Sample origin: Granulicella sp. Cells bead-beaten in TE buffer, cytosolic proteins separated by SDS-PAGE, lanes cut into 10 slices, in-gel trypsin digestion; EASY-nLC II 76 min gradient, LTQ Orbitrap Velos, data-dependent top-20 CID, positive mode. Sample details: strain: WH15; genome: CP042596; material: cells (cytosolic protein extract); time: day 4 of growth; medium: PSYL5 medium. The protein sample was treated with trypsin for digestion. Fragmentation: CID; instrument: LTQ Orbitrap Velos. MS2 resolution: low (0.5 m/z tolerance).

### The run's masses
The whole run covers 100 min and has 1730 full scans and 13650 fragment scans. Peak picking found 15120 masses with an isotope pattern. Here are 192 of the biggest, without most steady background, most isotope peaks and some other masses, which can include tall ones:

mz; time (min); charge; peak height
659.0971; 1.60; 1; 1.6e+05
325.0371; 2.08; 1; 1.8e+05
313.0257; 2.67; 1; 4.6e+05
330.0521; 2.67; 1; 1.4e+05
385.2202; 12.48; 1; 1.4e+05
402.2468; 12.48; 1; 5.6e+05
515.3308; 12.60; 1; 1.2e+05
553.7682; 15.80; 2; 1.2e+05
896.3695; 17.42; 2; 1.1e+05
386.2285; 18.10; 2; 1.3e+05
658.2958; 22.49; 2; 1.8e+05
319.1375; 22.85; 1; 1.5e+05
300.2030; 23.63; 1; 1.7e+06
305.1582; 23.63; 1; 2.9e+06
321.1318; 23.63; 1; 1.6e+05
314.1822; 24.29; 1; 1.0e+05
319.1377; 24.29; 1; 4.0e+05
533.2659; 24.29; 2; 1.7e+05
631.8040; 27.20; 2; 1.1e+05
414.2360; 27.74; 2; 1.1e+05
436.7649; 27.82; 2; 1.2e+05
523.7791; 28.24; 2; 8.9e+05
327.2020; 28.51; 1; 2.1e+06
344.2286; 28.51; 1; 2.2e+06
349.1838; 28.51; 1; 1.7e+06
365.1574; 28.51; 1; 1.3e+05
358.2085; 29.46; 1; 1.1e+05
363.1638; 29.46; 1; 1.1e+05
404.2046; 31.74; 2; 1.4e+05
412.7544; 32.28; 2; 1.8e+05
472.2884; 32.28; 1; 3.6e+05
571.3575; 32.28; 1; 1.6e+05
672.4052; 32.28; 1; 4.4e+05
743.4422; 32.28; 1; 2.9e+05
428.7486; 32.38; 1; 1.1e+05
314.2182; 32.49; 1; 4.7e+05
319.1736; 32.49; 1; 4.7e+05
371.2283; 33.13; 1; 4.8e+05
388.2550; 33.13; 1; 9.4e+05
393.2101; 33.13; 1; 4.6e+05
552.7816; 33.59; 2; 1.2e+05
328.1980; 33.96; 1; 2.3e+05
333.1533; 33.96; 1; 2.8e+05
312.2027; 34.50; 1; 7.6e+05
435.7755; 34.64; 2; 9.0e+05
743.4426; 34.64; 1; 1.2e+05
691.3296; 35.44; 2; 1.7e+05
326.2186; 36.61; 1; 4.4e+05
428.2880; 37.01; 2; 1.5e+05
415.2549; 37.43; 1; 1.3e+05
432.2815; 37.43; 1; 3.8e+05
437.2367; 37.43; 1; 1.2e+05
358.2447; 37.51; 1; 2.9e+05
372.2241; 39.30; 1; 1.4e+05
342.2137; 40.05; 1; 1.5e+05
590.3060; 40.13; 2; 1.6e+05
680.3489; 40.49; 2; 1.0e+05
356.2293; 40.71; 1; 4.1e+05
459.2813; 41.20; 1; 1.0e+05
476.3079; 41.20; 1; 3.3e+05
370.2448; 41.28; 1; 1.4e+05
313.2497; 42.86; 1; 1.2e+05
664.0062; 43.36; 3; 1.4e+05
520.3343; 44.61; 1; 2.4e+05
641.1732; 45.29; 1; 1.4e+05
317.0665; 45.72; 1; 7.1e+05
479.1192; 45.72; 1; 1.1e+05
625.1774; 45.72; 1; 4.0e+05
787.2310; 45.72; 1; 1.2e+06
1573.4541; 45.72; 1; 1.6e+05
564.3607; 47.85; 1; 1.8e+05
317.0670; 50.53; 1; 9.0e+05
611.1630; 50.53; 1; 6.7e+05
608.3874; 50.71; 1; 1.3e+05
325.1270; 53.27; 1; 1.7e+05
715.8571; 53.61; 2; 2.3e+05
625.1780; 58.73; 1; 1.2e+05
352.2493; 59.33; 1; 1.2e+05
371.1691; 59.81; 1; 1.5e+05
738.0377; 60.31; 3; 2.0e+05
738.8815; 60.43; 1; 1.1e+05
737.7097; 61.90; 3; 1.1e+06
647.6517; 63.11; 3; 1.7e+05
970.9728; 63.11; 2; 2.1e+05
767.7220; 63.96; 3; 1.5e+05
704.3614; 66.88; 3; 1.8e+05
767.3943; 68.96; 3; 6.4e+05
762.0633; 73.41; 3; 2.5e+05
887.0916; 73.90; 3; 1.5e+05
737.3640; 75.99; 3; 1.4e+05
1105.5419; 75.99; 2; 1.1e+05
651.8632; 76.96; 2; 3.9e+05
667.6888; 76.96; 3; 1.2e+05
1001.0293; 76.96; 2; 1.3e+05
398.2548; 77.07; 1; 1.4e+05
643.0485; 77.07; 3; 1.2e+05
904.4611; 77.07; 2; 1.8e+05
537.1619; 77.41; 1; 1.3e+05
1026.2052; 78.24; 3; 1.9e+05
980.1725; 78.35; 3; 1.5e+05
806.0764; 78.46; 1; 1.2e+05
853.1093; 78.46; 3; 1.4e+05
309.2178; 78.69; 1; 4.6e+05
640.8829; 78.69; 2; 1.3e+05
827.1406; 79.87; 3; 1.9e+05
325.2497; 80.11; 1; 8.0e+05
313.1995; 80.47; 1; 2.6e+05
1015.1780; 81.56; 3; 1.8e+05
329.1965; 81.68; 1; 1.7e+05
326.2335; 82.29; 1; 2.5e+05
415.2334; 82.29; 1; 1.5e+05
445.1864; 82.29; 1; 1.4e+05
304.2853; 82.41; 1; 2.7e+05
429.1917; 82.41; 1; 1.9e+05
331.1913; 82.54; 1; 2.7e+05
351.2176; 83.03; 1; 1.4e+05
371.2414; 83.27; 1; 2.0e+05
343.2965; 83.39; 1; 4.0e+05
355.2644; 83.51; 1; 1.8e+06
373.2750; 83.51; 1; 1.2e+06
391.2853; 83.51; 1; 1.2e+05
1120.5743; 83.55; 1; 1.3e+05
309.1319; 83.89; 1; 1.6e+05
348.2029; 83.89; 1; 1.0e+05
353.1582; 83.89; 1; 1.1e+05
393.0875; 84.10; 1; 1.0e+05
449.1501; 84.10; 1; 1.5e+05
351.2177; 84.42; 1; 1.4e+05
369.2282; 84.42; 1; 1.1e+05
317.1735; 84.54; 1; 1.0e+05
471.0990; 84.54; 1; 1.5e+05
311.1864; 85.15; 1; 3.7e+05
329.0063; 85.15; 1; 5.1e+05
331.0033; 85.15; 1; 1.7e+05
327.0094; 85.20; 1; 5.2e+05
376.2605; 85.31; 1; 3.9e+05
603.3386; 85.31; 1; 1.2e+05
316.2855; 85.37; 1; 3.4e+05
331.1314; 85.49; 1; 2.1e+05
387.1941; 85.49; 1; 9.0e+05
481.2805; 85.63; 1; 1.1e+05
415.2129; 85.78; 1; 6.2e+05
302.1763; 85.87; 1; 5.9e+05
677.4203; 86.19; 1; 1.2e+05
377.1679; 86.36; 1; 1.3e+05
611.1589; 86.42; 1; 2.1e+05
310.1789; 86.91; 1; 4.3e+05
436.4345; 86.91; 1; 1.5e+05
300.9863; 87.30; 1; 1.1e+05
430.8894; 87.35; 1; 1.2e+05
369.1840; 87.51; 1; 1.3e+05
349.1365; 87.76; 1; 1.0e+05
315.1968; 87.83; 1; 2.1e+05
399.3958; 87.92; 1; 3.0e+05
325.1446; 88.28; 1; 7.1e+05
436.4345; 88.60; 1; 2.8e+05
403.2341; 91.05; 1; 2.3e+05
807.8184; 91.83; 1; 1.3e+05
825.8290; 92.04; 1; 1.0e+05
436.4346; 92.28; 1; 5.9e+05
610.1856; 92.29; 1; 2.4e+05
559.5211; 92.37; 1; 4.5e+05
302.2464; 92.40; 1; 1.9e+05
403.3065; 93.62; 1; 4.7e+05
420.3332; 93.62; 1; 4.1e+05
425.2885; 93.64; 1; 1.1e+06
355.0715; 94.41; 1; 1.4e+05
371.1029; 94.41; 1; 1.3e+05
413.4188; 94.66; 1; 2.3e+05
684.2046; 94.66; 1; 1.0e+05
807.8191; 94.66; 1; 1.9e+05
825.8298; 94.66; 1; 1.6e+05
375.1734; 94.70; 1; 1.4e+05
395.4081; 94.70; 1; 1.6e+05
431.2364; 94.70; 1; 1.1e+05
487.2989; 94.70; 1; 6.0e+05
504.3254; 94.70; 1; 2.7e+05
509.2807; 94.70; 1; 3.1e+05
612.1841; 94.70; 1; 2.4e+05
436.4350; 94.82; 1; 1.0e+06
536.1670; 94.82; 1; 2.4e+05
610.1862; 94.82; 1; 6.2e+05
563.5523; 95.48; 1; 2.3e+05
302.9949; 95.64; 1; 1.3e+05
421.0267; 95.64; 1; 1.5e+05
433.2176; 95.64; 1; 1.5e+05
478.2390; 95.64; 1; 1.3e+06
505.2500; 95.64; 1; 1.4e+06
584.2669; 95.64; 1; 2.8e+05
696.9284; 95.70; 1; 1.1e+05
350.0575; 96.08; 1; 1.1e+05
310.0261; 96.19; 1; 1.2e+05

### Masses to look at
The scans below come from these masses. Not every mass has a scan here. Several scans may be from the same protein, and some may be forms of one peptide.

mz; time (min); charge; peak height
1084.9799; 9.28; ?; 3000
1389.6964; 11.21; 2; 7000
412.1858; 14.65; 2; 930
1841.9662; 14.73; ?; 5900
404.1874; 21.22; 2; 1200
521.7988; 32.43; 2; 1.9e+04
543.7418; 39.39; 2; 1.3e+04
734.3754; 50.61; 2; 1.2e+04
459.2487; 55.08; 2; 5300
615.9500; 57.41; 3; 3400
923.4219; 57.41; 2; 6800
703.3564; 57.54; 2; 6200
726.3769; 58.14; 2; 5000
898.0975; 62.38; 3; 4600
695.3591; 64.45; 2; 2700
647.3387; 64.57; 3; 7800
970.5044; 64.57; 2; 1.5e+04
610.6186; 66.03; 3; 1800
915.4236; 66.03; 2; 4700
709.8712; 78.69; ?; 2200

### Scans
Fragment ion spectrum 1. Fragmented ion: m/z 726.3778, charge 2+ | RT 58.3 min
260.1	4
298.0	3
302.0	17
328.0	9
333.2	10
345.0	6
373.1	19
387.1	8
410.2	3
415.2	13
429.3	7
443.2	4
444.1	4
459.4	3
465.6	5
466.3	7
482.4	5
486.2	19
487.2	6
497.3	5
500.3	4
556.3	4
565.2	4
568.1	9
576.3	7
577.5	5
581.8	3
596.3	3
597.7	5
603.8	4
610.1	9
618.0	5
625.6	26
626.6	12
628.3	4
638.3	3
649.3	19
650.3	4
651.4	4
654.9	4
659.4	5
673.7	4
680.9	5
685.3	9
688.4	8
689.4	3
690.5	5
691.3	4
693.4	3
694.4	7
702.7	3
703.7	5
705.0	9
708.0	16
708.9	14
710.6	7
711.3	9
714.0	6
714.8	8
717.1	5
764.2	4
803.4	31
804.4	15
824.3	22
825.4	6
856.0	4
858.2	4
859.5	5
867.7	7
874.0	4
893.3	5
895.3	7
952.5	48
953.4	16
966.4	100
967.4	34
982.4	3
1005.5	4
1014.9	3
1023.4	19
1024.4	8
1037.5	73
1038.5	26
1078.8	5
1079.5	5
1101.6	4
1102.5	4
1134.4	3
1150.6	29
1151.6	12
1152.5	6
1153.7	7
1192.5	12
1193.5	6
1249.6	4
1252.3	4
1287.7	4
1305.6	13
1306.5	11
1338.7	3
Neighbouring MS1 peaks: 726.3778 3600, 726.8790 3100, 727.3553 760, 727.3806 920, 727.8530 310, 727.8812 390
Fragment annotation: -
Best hit: unknown

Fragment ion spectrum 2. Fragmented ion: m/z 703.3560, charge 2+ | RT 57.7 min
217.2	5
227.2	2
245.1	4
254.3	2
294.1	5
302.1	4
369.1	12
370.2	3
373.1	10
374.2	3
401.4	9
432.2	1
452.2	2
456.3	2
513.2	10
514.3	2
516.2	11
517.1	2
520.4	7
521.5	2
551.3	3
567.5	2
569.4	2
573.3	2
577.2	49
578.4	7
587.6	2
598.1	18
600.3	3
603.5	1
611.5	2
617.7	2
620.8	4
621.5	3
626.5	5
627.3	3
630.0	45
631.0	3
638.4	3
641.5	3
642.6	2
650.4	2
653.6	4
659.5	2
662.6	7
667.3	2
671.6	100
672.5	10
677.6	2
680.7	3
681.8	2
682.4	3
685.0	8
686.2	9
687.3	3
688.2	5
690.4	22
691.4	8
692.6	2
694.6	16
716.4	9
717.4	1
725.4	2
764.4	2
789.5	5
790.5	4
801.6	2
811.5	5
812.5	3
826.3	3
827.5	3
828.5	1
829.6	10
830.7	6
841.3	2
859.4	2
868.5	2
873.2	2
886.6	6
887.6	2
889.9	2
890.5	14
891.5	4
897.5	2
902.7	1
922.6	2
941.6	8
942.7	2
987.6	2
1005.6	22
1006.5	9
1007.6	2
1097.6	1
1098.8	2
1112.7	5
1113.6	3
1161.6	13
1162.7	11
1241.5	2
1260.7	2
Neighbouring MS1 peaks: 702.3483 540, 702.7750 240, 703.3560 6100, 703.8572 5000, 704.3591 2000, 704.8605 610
Fragment annotation: 294.1 y2, 520.4 y4, 577.2 y5, 690.4 y6, 789.5 y7, 890.5 y8, 1005.6 y9, 1161.6 y11, 630.0 y12(2+), 245.1 b2, 302.1 b3, 401.4 b4, 516.2 b5, 716.4 b7, 829.6 b8, 886.6 b9, 1112.7 b11, 811.5 b8-H2O, 217.2 a2, 373.1 a4, 694.6 parent-H2O(2+), 517.1 b5 13C, 521.5 y4 13C, 578.4 y5 13C, 691.4 y6 13C, 717.4 b7 13C, 812.5 b8-H2O 13C, 830.7 b8 13C, 887.6 b9 13C, 891.5 y8 13C, 1006.5 y9 13C, 1113.6 b11 13C, 1162.7 y11 13C
Best hit: FPGVDTVLGPEM(+15.99)K
Probability correct: 0.99
Not ruled out: none found
Protein: Carbamoyl phosphate synthase large chain (carB, A0A7W7ZDL1, Granulicella aggregans)

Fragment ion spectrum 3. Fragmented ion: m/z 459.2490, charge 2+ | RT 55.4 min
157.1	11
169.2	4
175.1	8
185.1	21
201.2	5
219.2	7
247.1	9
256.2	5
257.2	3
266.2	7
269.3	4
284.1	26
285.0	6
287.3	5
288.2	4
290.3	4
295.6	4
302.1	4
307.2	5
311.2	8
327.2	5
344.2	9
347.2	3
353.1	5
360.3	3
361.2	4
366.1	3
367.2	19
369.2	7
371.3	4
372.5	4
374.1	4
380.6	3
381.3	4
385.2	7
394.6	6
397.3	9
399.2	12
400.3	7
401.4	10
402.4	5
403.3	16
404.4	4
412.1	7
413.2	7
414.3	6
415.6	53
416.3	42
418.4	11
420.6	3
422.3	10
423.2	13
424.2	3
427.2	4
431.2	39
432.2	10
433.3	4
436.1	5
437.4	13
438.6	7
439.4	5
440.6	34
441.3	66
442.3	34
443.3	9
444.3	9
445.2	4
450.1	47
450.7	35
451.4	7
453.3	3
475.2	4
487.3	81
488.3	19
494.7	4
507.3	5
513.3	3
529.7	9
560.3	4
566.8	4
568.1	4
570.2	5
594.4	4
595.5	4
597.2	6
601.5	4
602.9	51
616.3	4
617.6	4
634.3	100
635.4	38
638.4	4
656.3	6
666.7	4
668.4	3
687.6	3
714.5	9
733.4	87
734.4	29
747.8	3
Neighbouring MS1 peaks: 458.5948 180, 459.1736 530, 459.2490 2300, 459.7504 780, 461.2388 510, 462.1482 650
Fragment annotation: 487.3 y4, 634.3 y5, 733.4 y6, 367.2 y6(2+), 415.6 y7(2+), 185.1 b2, 284.1 b3, 431.2 b4, 714.5 b6, 266.2 b3-H2O, 157.1 a2, 256.2 a3, 403.3 a4, 450.1 parent-H2O(2+), 432.2 b4 13C, 488.3 y4 13C, 635.4 y5 13C, 734.4 y6 13C
Best hit: SPVFPWGK
Probability correct: 0.95
Not ruled out: none found
Protein: Carbamoyl phosphate synthase large chain (carB, A0A7W7ZDL1, Granulicella aggregans)

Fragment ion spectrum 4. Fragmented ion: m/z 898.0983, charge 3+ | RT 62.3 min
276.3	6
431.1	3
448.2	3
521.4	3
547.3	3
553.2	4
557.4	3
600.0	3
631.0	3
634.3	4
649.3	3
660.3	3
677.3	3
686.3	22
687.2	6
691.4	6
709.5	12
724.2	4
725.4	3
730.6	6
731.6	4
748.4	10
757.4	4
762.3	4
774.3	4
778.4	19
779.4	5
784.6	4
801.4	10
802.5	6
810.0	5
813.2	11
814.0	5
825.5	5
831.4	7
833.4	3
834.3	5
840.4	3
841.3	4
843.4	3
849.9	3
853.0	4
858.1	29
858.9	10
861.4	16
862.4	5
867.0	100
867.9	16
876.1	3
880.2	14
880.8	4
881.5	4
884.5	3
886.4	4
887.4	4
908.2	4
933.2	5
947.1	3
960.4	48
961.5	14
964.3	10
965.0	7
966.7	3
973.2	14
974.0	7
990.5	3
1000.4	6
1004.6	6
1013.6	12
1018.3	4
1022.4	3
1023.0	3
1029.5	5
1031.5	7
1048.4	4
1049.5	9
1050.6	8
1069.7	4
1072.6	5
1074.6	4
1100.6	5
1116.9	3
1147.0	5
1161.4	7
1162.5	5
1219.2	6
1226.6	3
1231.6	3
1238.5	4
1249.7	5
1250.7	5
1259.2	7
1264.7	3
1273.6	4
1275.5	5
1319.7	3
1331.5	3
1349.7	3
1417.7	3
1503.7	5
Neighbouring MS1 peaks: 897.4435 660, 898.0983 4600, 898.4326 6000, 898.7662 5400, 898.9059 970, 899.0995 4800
Fragment annotation: 686.3 y6, 801.4 y7, 1049.5 y9, 1417.7 y13, 709.5 y13(2+), 810.0 y15(2+), 867.0 y16(2+), 973.2 y18(2+), 649.3 b6, 748.4 b7, 861.4 b8, 960.4 b9, 1074.6 b10, 1275.5 b12, 1031.5 y9-H2O, 1231.6 y11-H2O, 858.1 y16-H2O(2+), 1013.6 y19-H2O(2+), 843.4 b8-H2O, 687.2 y6 13C, 802.5 y7 13C, 862.4 b8 13C, 961.5 b9 13C
Best hit: AEGYEVVLVNSNPASIM(+15.99)TDPEVADR
Probability correct: 0.99
Not ruled out: none found
Protein: Carbamoyl phosphate synthase large chain (carB, A0A7W7ZDL1, Granulicella aggregans)

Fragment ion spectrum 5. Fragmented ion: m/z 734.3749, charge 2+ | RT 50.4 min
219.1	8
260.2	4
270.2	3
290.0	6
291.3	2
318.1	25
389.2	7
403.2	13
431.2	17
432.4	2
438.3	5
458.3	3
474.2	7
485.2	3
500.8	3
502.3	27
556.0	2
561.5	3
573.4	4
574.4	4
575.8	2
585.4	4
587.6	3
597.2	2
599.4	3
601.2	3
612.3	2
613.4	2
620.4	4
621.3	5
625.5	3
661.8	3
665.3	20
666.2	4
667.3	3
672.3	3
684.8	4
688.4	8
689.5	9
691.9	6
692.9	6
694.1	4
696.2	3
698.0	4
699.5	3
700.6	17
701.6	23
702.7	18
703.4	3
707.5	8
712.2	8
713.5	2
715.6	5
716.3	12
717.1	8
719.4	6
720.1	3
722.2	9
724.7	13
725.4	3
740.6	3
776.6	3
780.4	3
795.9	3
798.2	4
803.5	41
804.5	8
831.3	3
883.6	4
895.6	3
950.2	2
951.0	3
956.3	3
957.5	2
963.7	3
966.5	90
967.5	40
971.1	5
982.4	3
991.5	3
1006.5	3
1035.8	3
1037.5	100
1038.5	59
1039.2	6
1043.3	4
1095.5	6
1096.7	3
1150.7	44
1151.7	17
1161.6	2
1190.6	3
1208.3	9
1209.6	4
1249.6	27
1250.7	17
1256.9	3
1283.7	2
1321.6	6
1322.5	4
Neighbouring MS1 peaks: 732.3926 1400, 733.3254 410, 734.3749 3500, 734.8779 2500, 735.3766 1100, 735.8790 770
Fragment annotation: -
Best hit: no peptide assigned

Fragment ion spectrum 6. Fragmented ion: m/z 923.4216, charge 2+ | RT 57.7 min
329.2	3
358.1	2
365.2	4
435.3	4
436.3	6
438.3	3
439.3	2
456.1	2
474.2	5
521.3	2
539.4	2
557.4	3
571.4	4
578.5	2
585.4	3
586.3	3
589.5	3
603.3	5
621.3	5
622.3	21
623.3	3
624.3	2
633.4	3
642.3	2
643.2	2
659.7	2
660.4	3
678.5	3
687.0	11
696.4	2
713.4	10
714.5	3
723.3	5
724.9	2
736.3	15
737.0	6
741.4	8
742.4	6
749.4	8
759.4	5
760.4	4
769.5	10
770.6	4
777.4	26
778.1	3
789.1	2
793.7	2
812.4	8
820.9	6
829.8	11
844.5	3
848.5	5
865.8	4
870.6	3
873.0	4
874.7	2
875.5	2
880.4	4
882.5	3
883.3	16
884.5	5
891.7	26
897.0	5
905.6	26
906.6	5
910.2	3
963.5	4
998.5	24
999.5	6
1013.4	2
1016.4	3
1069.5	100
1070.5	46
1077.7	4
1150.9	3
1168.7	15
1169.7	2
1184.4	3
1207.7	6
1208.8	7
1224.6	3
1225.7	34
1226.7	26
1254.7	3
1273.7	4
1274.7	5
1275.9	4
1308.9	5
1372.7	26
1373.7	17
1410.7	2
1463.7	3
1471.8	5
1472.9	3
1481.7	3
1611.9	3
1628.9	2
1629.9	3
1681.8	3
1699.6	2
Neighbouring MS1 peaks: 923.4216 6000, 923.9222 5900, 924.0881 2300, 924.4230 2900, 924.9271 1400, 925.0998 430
Fragment annotation: 365.2 y3, 436.3 y4, 622.3 y6, 769.5 y7, 883.3 y8, 998.5 y9, 1069.5 y10, 1168.7 y11, 1225.7 y12, 1372.7 y13, 687.0 y13(2+), 1471.8 y14, 736.3 y14(2+), 829.8 y16(2+), 474.2 b5, 621.3 b6, 777.4 b8, 848.5 b9, 963.5 b10, 1077.7 b11, 1224.6 b12, 1410.7 b14, 1481.7 b15, 1628.9 b16, 456.1 b5-H2O, 603.3 b6-H2O, 660.4 b7-H2O, 759.4 b8-H2O, 1463.7 b15-H2O, 1681.8 b17-H2O, 749.4 a8, 623.3 y6 13C, 770.6 y7 13C, 884.5 y8 13C, 999.5 y9 13C, 1070.5 y10 13C, 1169.7 y11 13C, 1226.7 y12 13C, 1373.7 y13 13C, 1472.9 y14 13C
Best hit: STGEVM(+15.99)GVADNFGEAFAK
Probability correct: 0.99
Not ruled out: none found
Protein: a variant or close relative of Carbamoyl phosphate synthase large chain (carB, A0A7W7ZDL1, Granulicella aggregans)

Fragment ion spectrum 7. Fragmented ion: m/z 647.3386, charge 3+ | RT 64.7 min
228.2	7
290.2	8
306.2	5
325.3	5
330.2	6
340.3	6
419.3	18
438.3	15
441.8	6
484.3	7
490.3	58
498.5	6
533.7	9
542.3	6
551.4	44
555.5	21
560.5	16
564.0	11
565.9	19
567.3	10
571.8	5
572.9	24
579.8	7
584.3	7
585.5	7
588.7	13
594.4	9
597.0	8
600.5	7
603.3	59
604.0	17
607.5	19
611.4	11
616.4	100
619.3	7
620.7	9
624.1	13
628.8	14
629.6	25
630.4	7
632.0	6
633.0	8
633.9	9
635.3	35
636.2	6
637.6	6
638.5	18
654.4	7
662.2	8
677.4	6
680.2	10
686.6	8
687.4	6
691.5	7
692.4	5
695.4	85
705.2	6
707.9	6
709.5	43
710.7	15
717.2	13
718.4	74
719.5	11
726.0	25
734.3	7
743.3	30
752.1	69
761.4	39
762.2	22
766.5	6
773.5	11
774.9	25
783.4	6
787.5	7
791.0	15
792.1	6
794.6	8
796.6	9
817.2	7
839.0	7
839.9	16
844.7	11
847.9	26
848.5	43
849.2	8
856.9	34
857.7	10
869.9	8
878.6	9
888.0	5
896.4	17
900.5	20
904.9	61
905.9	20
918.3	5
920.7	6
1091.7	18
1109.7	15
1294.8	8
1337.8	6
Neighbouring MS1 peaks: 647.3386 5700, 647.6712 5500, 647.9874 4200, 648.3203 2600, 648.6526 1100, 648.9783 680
Fragment annotation: 290.2 y2, 419.3 y3, 490.3 y4, 603.3 y5, 718.4 y6, 572.9 y10(2+), 616.4 y11(2+), 695.4 y13(2+), 752.1 y14(2+), 856.9 y16(2+), 228.2 b3, 325.3 b4, 438.3 b5, 551.4 b6, 709.5 b8, 796.6 b9, 1109.7 b12, 555.5 b12(2+), 1337.8 b14, 726.0 b15(2+), 761.4 b16(2+), 900.5 y8-H2O, 564.0 y10-H2O(2+), 607.5 y11-H2O(2+), 691.5 b8-H2O, 1091.7 b12-H2O, 717.2 b15-H2O(2+), 710.7 b8 13C, 719.5 y6 13C
Best hit: AGVPIIGTSPESIDLAEDR
Probability correct: 0.99
Not ruled out: none found
Protein: Carbamoyl phosphate synthase large chain (carB, A0A7W7ZDL1, Granulicella aggregans)

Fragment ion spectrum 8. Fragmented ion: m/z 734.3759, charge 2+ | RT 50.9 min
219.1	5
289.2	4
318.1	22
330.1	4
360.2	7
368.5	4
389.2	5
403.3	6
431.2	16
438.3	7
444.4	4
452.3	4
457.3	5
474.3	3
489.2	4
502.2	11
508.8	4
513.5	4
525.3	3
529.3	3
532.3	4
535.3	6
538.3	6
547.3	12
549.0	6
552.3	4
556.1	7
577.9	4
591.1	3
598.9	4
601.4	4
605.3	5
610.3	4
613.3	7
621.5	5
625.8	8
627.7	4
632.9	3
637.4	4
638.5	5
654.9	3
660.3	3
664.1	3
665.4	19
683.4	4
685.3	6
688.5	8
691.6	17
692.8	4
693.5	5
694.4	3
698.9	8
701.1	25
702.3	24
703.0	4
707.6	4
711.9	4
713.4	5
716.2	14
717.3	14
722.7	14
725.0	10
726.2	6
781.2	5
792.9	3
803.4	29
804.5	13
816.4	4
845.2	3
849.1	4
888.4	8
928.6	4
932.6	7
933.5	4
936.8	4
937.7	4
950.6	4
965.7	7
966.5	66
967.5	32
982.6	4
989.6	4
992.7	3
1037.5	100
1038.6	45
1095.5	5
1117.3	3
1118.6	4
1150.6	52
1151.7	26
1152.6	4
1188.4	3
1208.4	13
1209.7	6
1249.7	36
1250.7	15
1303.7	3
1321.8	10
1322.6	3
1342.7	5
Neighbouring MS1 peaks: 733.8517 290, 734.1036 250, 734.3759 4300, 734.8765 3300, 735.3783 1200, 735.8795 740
Fragment annotation: -
Best hit: unknown

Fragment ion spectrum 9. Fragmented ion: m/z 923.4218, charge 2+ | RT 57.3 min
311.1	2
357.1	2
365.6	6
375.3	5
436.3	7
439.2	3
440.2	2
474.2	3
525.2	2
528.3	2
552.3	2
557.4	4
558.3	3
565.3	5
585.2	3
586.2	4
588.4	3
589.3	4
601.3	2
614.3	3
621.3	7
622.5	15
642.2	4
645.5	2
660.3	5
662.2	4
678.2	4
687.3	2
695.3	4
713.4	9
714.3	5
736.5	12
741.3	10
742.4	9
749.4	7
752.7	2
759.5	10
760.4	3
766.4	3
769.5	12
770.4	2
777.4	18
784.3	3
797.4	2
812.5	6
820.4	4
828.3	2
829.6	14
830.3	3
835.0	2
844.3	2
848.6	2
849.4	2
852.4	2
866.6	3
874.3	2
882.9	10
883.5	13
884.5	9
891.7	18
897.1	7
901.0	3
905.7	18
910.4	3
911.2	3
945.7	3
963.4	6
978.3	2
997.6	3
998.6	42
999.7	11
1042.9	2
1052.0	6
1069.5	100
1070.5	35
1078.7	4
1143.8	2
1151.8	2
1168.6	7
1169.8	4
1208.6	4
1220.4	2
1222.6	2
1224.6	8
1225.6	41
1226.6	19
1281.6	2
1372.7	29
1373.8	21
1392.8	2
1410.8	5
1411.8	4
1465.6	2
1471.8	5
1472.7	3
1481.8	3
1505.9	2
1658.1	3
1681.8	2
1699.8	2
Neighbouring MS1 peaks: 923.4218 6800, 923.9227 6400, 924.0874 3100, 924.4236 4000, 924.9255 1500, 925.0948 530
The same precursor as scan 6 and at about the same time. Shared peaks include that scan's y9, y10, y11, y12, y13, y14, y14(2+) and y16(2+).
Fragment annotation: 436.3 y4, 565.3 y5, 622.5 y6, 769.5 y7, 883.5 y8, 998.6 y9, 1069.5 y10, 1168.6 y11, 1225.6 y12, 1372.7 y13, 1471.8 y14, 736.5 y14(2+), 829.6 y16(2+), 375.3 b4, 621.3 b6, 777.4 b8, 848.6 b9, 1224.6 b12, 1281.6 b13, 1410.8 b14, 1481.8 b15, 1699.8 b17, 1208.6 y12-NH3, 357.1 b4-H2O, 660.3 b7-H2O, 759.5 b8-H2O, 1681.8 b17-H2O, 749.4 a8, 770.4 y7 13C, 884.5 y8 13C, 999.7 y9 13C, 1070.5 y10 13C, 1169.8 y11 13C, 1226.6 y12 13C, 1373.8 y13 13C, 1411.8 b14 13C, 1472.7 y14 13C
Best hit: STGEVM(+15.99)GVADNFGEAFAK
Probability correct: 0.99
Not ruled out: none found
Protein: a variant or close relative of Carbamoyl phosphate synthase large chain (carB, A0A7W7ZDL1, Granulicella aggregans)

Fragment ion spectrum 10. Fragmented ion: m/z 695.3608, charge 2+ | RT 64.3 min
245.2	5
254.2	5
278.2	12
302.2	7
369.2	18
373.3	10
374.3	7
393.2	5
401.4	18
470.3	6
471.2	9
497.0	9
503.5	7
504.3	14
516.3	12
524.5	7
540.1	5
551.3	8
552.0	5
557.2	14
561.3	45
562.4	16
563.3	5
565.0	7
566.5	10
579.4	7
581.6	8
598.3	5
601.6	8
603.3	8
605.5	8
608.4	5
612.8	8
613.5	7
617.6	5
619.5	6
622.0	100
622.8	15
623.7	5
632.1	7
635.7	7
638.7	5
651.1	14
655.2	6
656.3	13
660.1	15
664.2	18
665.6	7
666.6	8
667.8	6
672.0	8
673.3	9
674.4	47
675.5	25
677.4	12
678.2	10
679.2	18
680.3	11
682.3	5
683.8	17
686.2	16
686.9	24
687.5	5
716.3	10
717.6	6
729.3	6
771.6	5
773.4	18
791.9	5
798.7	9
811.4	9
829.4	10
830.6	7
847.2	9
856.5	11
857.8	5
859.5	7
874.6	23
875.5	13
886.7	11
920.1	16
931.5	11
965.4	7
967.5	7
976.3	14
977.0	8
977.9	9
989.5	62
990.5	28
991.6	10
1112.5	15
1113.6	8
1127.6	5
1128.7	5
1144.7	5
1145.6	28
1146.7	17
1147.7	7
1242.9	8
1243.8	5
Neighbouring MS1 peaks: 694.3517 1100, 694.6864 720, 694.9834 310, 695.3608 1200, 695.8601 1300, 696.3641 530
Compared with scan 2, the neutral mass is about 15.99 Da lighter. Shared peaks include scan 2's b2, b3, b4, b5, b7, b8 and b11. Moved by the same mass: scan 2's y2 to 278.2, y4 to 504.3, y5 to 561.3, y6 to 674.4, y7 to 773.4.
Fragment annotation: 278.2 y2, 504.3 y4, 561.3 y5, 674.4 y6, 773.4 y7, 874.6 y8, 989.5 y9, 1145.6 y11, 622.0 y12(2+), 245.2 b2, 302.2 b3, 401.4 b4, 516.3 b5, 716.3 b7, 829.4 b8, 1112.5 b11, 856.5 y8-H2O, 1127.6 y11-H2O, 811.4 b8-H2O, 373.3 a4, 686.2 parent-H2O(2+), 562.4 y5 13C, 675.5 y6 13C, 875.5 y8 13C, 990.5 y9 13C, 1113.6 b11 13C, 1146.7 y11 13C
Best hit: FPGVDTVLGPEMK
Probability correct: 0.99
Not ruled out: none found
Protein: Carbamoyl phosphate synthase large chain (carB, A0A7W7ZDL1, Granulicella aggregans)

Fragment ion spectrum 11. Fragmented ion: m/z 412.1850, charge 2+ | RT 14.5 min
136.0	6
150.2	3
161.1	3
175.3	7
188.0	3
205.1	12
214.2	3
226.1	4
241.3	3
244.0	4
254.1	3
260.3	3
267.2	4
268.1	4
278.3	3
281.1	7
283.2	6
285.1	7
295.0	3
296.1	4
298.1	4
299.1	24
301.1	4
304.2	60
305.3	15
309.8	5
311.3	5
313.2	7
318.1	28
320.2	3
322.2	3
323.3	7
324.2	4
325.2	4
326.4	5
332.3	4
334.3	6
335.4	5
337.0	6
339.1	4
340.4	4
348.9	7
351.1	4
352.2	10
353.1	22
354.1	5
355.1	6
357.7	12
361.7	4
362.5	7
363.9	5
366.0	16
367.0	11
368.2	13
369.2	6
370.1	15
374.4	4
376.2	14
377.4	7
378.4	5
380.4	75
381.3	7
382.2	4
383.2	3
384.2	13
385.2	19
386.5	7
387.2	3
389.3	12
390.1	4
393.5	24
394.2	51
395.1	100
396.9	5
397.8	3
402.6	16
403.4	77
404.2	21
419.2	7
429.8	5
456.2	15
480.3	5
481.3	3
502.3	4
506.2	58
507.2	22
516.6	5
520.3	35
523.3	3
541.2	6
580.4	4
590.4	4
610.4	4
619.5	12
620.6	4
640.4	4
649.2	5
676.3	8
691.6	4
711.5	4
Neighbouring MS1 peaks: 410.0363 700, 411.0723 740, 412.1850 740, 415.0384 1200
Fragment annotation: 304.2 y2, 419.2 y3, 506.2 y4, 619.5 y5, 676.3 y6, 205.1 b2, 318.1 b3, 520.3 b5, 649.2 b6, 387.2 b4-H2O, 403.4 parent-H2O(2+), 507.2 y4 13C, 620.6 y5 13C
Best hit: M(+15.99)GISDER
Probability correct: 0.99
Not ruled out: none found
Protein: Carbamoyl phosphate synthase large chain (carB, A0A7W7ZDL1, Granulicella aggregans)

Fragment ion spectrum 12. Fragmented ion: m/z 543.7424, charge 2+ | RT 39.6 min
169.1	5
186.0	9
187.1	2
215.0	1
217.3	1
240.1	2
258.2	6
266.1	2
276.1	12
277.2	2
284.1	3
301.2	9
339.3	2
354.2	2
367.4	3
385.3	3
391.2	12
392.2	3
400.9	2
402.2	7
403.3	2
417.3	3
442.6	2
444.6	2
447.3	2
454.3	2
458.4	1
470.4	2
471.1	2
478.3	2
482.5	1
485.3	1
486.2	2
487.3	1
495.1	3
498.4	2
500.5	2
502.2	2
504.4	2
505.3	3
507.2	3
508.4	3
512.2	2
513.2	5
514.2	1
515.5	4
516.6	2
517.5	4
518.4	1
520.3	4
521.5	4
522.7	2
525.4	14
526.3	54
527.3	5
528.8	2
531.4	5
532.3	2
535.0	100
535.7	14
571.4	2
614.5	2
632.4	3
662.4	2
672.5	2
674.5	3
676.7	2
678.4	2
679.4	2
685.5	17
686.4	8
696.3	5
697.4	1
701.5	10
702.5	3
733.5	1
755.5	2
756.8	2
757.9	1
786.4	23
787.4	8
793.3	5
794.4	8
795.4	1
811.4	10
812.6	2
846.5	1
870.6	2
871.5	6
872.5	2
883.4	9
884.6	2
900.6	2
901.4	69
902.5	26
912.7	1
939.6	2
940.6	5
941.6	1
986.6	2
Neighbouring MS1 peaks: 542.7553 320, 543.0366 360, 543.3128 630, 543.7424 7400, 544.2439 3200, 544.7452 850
Fragment annotation: 276.1 y2, 391.2 y3, 685.5 y5, 786.4 y6, 901.4 y7, 186.0 b2, 301.2 b3, 402.2 b4, 696.3 b6, 811.4 b7, 258.2 y2-H2O, 520.3 y4-H2O, 883.4 y7-H2O, 169.1 b2-NH3, 284.1 b3-NH3, 793.3 b7-H2O, 794.4 b7-NH3, 535.0 parent-H2O(2+), 392.2 y3 13C, 403.3 b4 13C, 686.4 y5 13C, 697.4 b6 13C, 787.4 y6 13C, 795.4 b7-NH3 13C, 812.6 b7 13C, 884.6 y7-H2O 13C, 902.5 y7 13C
Best hit: GQDTFFDEK
Probability correct: 0.98
Not ruled out: none found
Protein: Carbamoyl phosphate synthase large chain (carB, A0A7W7ZDL1, Granulicella aggregans)

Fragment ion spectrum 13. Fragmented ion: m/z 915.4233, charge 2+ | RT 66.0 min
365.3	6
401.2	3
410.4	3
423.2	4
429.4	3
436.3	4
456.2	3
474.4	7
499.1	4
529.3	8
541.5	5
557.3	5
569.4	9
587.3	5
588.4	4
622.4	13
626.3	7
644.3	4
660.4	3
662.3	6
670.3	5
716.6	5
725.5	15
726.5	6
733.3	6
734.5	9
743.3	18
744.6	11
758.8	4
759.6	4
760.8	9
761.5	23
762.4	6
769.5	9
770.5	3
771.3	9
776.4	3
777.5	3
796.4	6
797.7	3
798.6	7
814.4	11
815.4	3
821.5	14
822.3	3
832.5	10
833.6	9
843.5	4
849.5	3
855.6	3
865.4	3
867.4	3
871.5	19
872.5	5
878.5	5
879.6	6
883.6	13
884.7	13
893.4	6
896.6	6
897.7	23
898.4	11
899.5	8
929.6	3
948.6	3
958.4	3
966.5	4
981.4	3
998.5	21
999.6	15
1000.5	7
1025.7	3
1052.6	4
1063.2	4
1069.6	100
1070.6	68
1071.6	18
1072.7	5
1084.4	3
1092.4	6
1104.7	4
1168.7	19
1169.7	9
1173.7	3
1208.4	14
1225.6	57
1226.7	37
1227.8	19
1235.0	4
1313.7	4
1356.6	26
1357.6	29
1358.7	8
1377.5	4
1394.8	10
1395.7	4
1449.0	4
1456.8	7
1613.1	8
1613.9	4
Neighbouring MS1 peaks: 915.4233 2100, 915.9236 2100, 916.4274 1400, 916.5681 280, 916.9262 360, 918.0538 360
Relative to scan 6, the neutral mass is about 16.00 Da lighter. Recurring here: that scan's y4, y6, y7, y8, y9, y10, y11 and y12. Moved by the same mass, divided by the ion's charge: scan 6's b8 to 761.5, b9 to 832.5, y13 to 1356.6, y16(2+) to 821.5.
Fragment annotation: 365.3 y3, 436.3 y4, 622.4 y6, 769.5 y7, 883.6 y8, 998.5 y9, 1069.6 y10, 1168.7 y11, 1225.6 y12, 1356.6 y13, 821.5 y16(2+), 474.4 b5, 662.3 b7, 761.5 b8, 832.5 b9, 1052.6 y10-NH3, 456.2 b5-H2O, 587.3 b6-H2O, 644.3 b7-H2O, 743.3 b8-H2O, 814.4 b9-H2O, 762.4 b8 13C, 770.5 y7 13C, 815.4 b9-H2O 13C, 999.6 y9 13C, 1070.6 y10 13C, 1169.7 y11 13C, 1226.7 y12 13C
Best hit: STGEVMGVADNFGEAFAK
Probability correct: 0.99
Not ruled out: none found
Protein: a variant or close relative of Carbamoyl phosphate synthase large chain (carB, A0A7W7ZDL1, Granulicella aggregans)

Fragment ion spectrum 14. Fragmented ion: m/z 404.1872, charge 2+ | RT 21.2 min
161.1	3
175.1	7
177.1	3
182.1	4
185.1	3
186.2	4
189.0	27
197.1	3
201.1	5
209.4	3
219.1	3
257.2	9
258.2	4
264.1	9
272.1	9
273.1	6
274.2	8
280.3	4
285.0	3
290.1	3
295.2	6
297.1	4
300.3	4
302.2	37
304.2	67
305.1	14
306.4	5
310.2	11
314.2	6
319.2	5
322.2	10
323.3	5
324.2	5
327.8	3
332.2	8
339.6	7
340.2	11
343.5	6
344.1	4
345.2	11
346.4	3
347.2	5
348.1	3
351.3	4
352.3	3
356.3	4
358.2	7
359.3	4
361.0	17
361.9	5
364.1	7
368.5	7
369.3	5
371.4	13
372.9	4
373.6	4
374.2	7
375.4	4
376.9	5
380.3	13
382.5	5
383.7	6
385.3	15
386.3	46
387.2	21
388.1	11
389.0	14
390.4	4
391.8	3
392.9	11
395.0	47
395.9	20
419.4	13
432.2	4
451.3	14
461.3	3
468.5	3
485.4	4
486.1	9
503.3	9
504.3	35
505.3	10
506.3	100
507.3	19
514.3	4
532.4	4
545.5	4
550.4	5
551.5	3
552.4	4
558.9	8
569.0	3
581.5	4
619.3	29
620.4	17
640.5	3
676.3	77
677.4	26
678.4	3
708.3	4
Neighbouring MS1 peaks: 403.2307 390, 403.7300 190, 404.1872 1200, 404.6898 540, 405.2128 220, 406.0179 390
Relative to scan 11, the neutral mass is about 16.00 Da lighter. The peaks in common include scan 11's y2, y3, y4, y5 and y6. Shifted by that mass: that scan's b2 to 189.0, b3 to 302.2, b5 to 504.3.
Fragment annotation: 175.1 y1, 304.2 y2, 419.4 y3, 506.3 y4, 619.3 y5, 310.2 y5(2+), 676.3 y6, 189.0 b2, 302.2 b3, 389.0 b4, 504.3 b5, 274.2 a3, 395.0 parent-H2O(2+), 505.3 b5 13C, 507.3 y4 13C, 677.4 y6 13C
Best hit: MGISDER
Probability correct: 0.99
Not ruled out: none found
Protein: Carbamoyl phosphate synthase large chain (carB, A0A7W7ZDL1, Granulicella aggregans)

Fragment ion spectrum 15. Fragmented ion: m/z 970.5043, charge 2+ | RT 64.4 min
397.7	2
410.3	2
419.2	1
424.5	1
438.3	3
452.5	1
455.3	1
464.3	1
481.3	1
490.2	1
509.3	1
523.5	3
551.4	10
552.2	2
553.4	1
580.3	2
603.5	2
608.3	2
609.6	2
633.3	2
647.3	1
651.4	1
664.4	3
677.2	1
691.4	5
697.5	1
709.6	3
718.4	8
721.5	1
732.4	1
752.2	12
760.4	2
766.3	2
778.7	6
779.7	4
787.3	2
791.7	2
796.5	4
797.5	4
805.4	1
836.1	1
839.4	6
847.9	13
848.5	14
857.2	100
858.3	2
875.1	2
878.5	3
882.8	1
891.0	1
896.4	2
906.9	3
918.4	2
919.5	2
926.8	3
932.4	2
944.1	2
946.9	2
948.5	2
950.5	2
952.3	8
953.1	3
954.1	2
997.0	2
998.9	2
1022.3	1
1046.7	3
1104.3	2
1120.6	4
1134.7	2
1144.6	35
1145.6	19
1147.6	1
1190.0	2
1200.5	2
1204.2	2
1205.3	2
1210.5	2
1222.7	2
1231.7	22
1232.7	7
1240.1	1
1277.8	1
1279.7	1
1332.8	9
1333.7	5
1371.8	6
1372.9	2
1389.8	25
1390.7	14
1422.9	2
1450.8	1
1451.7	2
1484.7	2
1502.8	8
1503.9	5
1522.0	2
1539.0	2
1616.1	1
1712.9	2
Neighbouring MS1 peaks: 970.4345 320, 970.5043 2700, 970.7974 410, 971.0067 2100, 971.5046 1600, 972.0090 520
Same neutral mass as scan 7, in a different charge state and at about the same time. The peaks in common include scan 7's b5, b6, b8, b9, y5, y6, y14(2+) and y16(2+).
Fragment annotation: 603.5 y5, 718.4 y6, 918.4 y8, 1144.6 y10, 1231.7 y11, 1332.8 y12, 1389.8 y13, 1502.8 y14, 752.2 y14(2+), 857.2 y16(2+), 438.3 b5, 551.4 b6, 709.6 b8, 796.5 b9, 1222.7 b13, 1371.8 y13-H2O, 1484.7 y14-H2O, 847.9 y16-H2O(2+), 691.4 b8-H2O, 410.3 a5, 523.5 a6, 552.2 b6 13C, 1145.6 y10 13C, 1232.7 y11 13C, 1333.7 y12 13C, 1372.9 y13-H2O 13C, 1390.7 y13 13C
Best hit: AGVPIIGTSPESIDLAEDR
Probability correct: 0.99
Not ruled out: none found
Protein: Carbamoyl phosphate synthase large chain (carB, A0A7W7ZDL1, Granulicella aggregans)

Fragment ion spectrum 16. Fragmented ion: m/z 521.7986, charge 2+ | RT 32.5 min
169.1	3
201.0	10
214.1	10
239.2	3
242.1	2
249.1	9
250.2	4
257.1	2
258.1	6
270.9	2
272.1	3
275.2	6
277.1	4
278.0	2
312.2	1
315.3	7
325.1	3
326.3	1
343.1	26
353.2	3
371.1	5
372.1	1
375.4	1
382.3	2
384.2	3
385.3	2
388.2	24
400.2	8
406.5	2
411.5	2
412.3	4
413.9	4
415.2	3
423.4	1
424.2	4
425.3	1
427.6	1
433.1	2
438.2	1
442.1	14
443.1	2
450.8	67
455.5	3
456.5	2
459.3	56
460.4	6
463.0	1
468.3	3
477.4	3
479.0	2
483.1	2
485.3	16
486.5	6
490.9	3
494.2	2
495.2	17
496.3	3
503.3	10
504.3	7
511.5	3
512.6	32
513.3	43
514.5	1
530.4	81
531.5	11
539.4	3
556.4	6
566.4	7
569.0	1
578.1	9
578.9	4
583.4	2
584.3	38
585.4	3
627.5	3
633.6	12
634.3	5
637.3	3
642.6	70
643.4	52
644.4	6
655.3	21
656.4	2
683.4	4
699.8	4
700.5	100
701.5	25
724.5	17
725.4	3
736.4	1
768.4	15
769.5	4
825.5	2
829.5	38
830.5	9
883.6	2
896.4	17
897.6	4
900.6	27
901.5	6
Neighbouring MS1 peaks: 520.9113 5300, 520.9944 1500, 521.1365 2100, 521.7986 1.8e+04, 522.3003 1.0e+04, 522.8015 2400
Fragment annotation: 275.2 y2, 388.2 y3, 459.3 y4, 530.4 y5, 643.4 y6, 700.5 y7, 829.5 y8, 900.6 y9, 450.8 y9(2+), 214.1 b3, 343.1 b4, 400.2 b5, 584.3 b7, 655.3 b8, 768.4 b9, 896.4 b10, 258.1 y2-NH3, 683.4 y7-NH3, 325.1 b4-H2O, 495.2 b6-H2O, 566.4 b7-H2O, 637.3 b8-H2O, 315.3 a4, 485.3 a6, 512.6 parent-H2O(2+), 460.4 y4 13C, 496.3 b6-H2O 13C, 531.5 y5 13C, 585.4 b7 13C, 644.4 y6 13C, 656.4 b8 13C, 701.5 y7 13C, 769.5 b9 13C, 830.5 y8 13C, 901.5 y9 13C
Best hit: AAAEGIAALQK
Probability correct: 0.99
Not ruled out: none found
Protein: Carbamoyl phosphate synthase large chain (carB, A0A7W7ZDL1, Granulicella aggregans)

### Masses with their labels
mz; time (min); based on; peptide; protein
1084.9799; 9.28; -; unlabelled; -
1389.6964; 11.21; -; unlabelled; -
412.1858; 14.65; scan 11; M(+15.99)GISDER; carB
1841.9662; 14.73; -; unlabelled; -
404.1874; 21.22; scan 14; MGISDER; carB
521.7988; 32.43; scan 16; AAAEGIAALQK; carB
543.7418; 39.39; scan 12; GQDTFFDEK; carB
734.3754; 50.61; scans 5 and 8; unlabelled; -
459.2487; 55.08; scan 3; SPVFPWGK; carB
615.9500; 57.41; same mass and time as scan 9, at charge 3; STGEVM(+15.99)GVADNFGEAFAK; a variant or close relative of carB
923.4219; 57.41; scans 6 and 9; STGEVM(+15.99)GVADNFGEAFAK; a variant or close relative of carB
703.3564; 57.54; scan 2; FPGVDTVLGPEM(+15.99)K; carB
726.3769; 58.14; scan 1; unlabelled; -
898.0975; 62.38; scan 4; AEGYEVVLVNSNPASIM(+15.99)TDPEVADR; carB
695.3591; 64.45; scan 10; FPGVDTVLGPEMK; carB
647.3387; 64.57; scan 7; AGVPIIGTSPESIDLAEDR; carB
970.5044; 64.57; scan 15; AGVPIIGTSPESIDLAEDR; carB
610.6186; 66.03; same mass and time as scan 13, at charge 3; STGEVMGVADNFGEAFAK; a variant or close relative of carB
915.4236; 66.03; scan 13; STGEVMGVADNFGEAFAK; a variant or close relative of carB
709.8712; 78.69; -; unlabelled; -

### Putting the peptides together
- Scans 2, 3, 4, 6, 7, 9, 10, 11, 12, 13, 14, 15 and 16: 8 peptides of Carbamoyl phosphate synthase large chain (carB, A0A7W7ZDL1, Granulicella aggregans) or of its close relatives.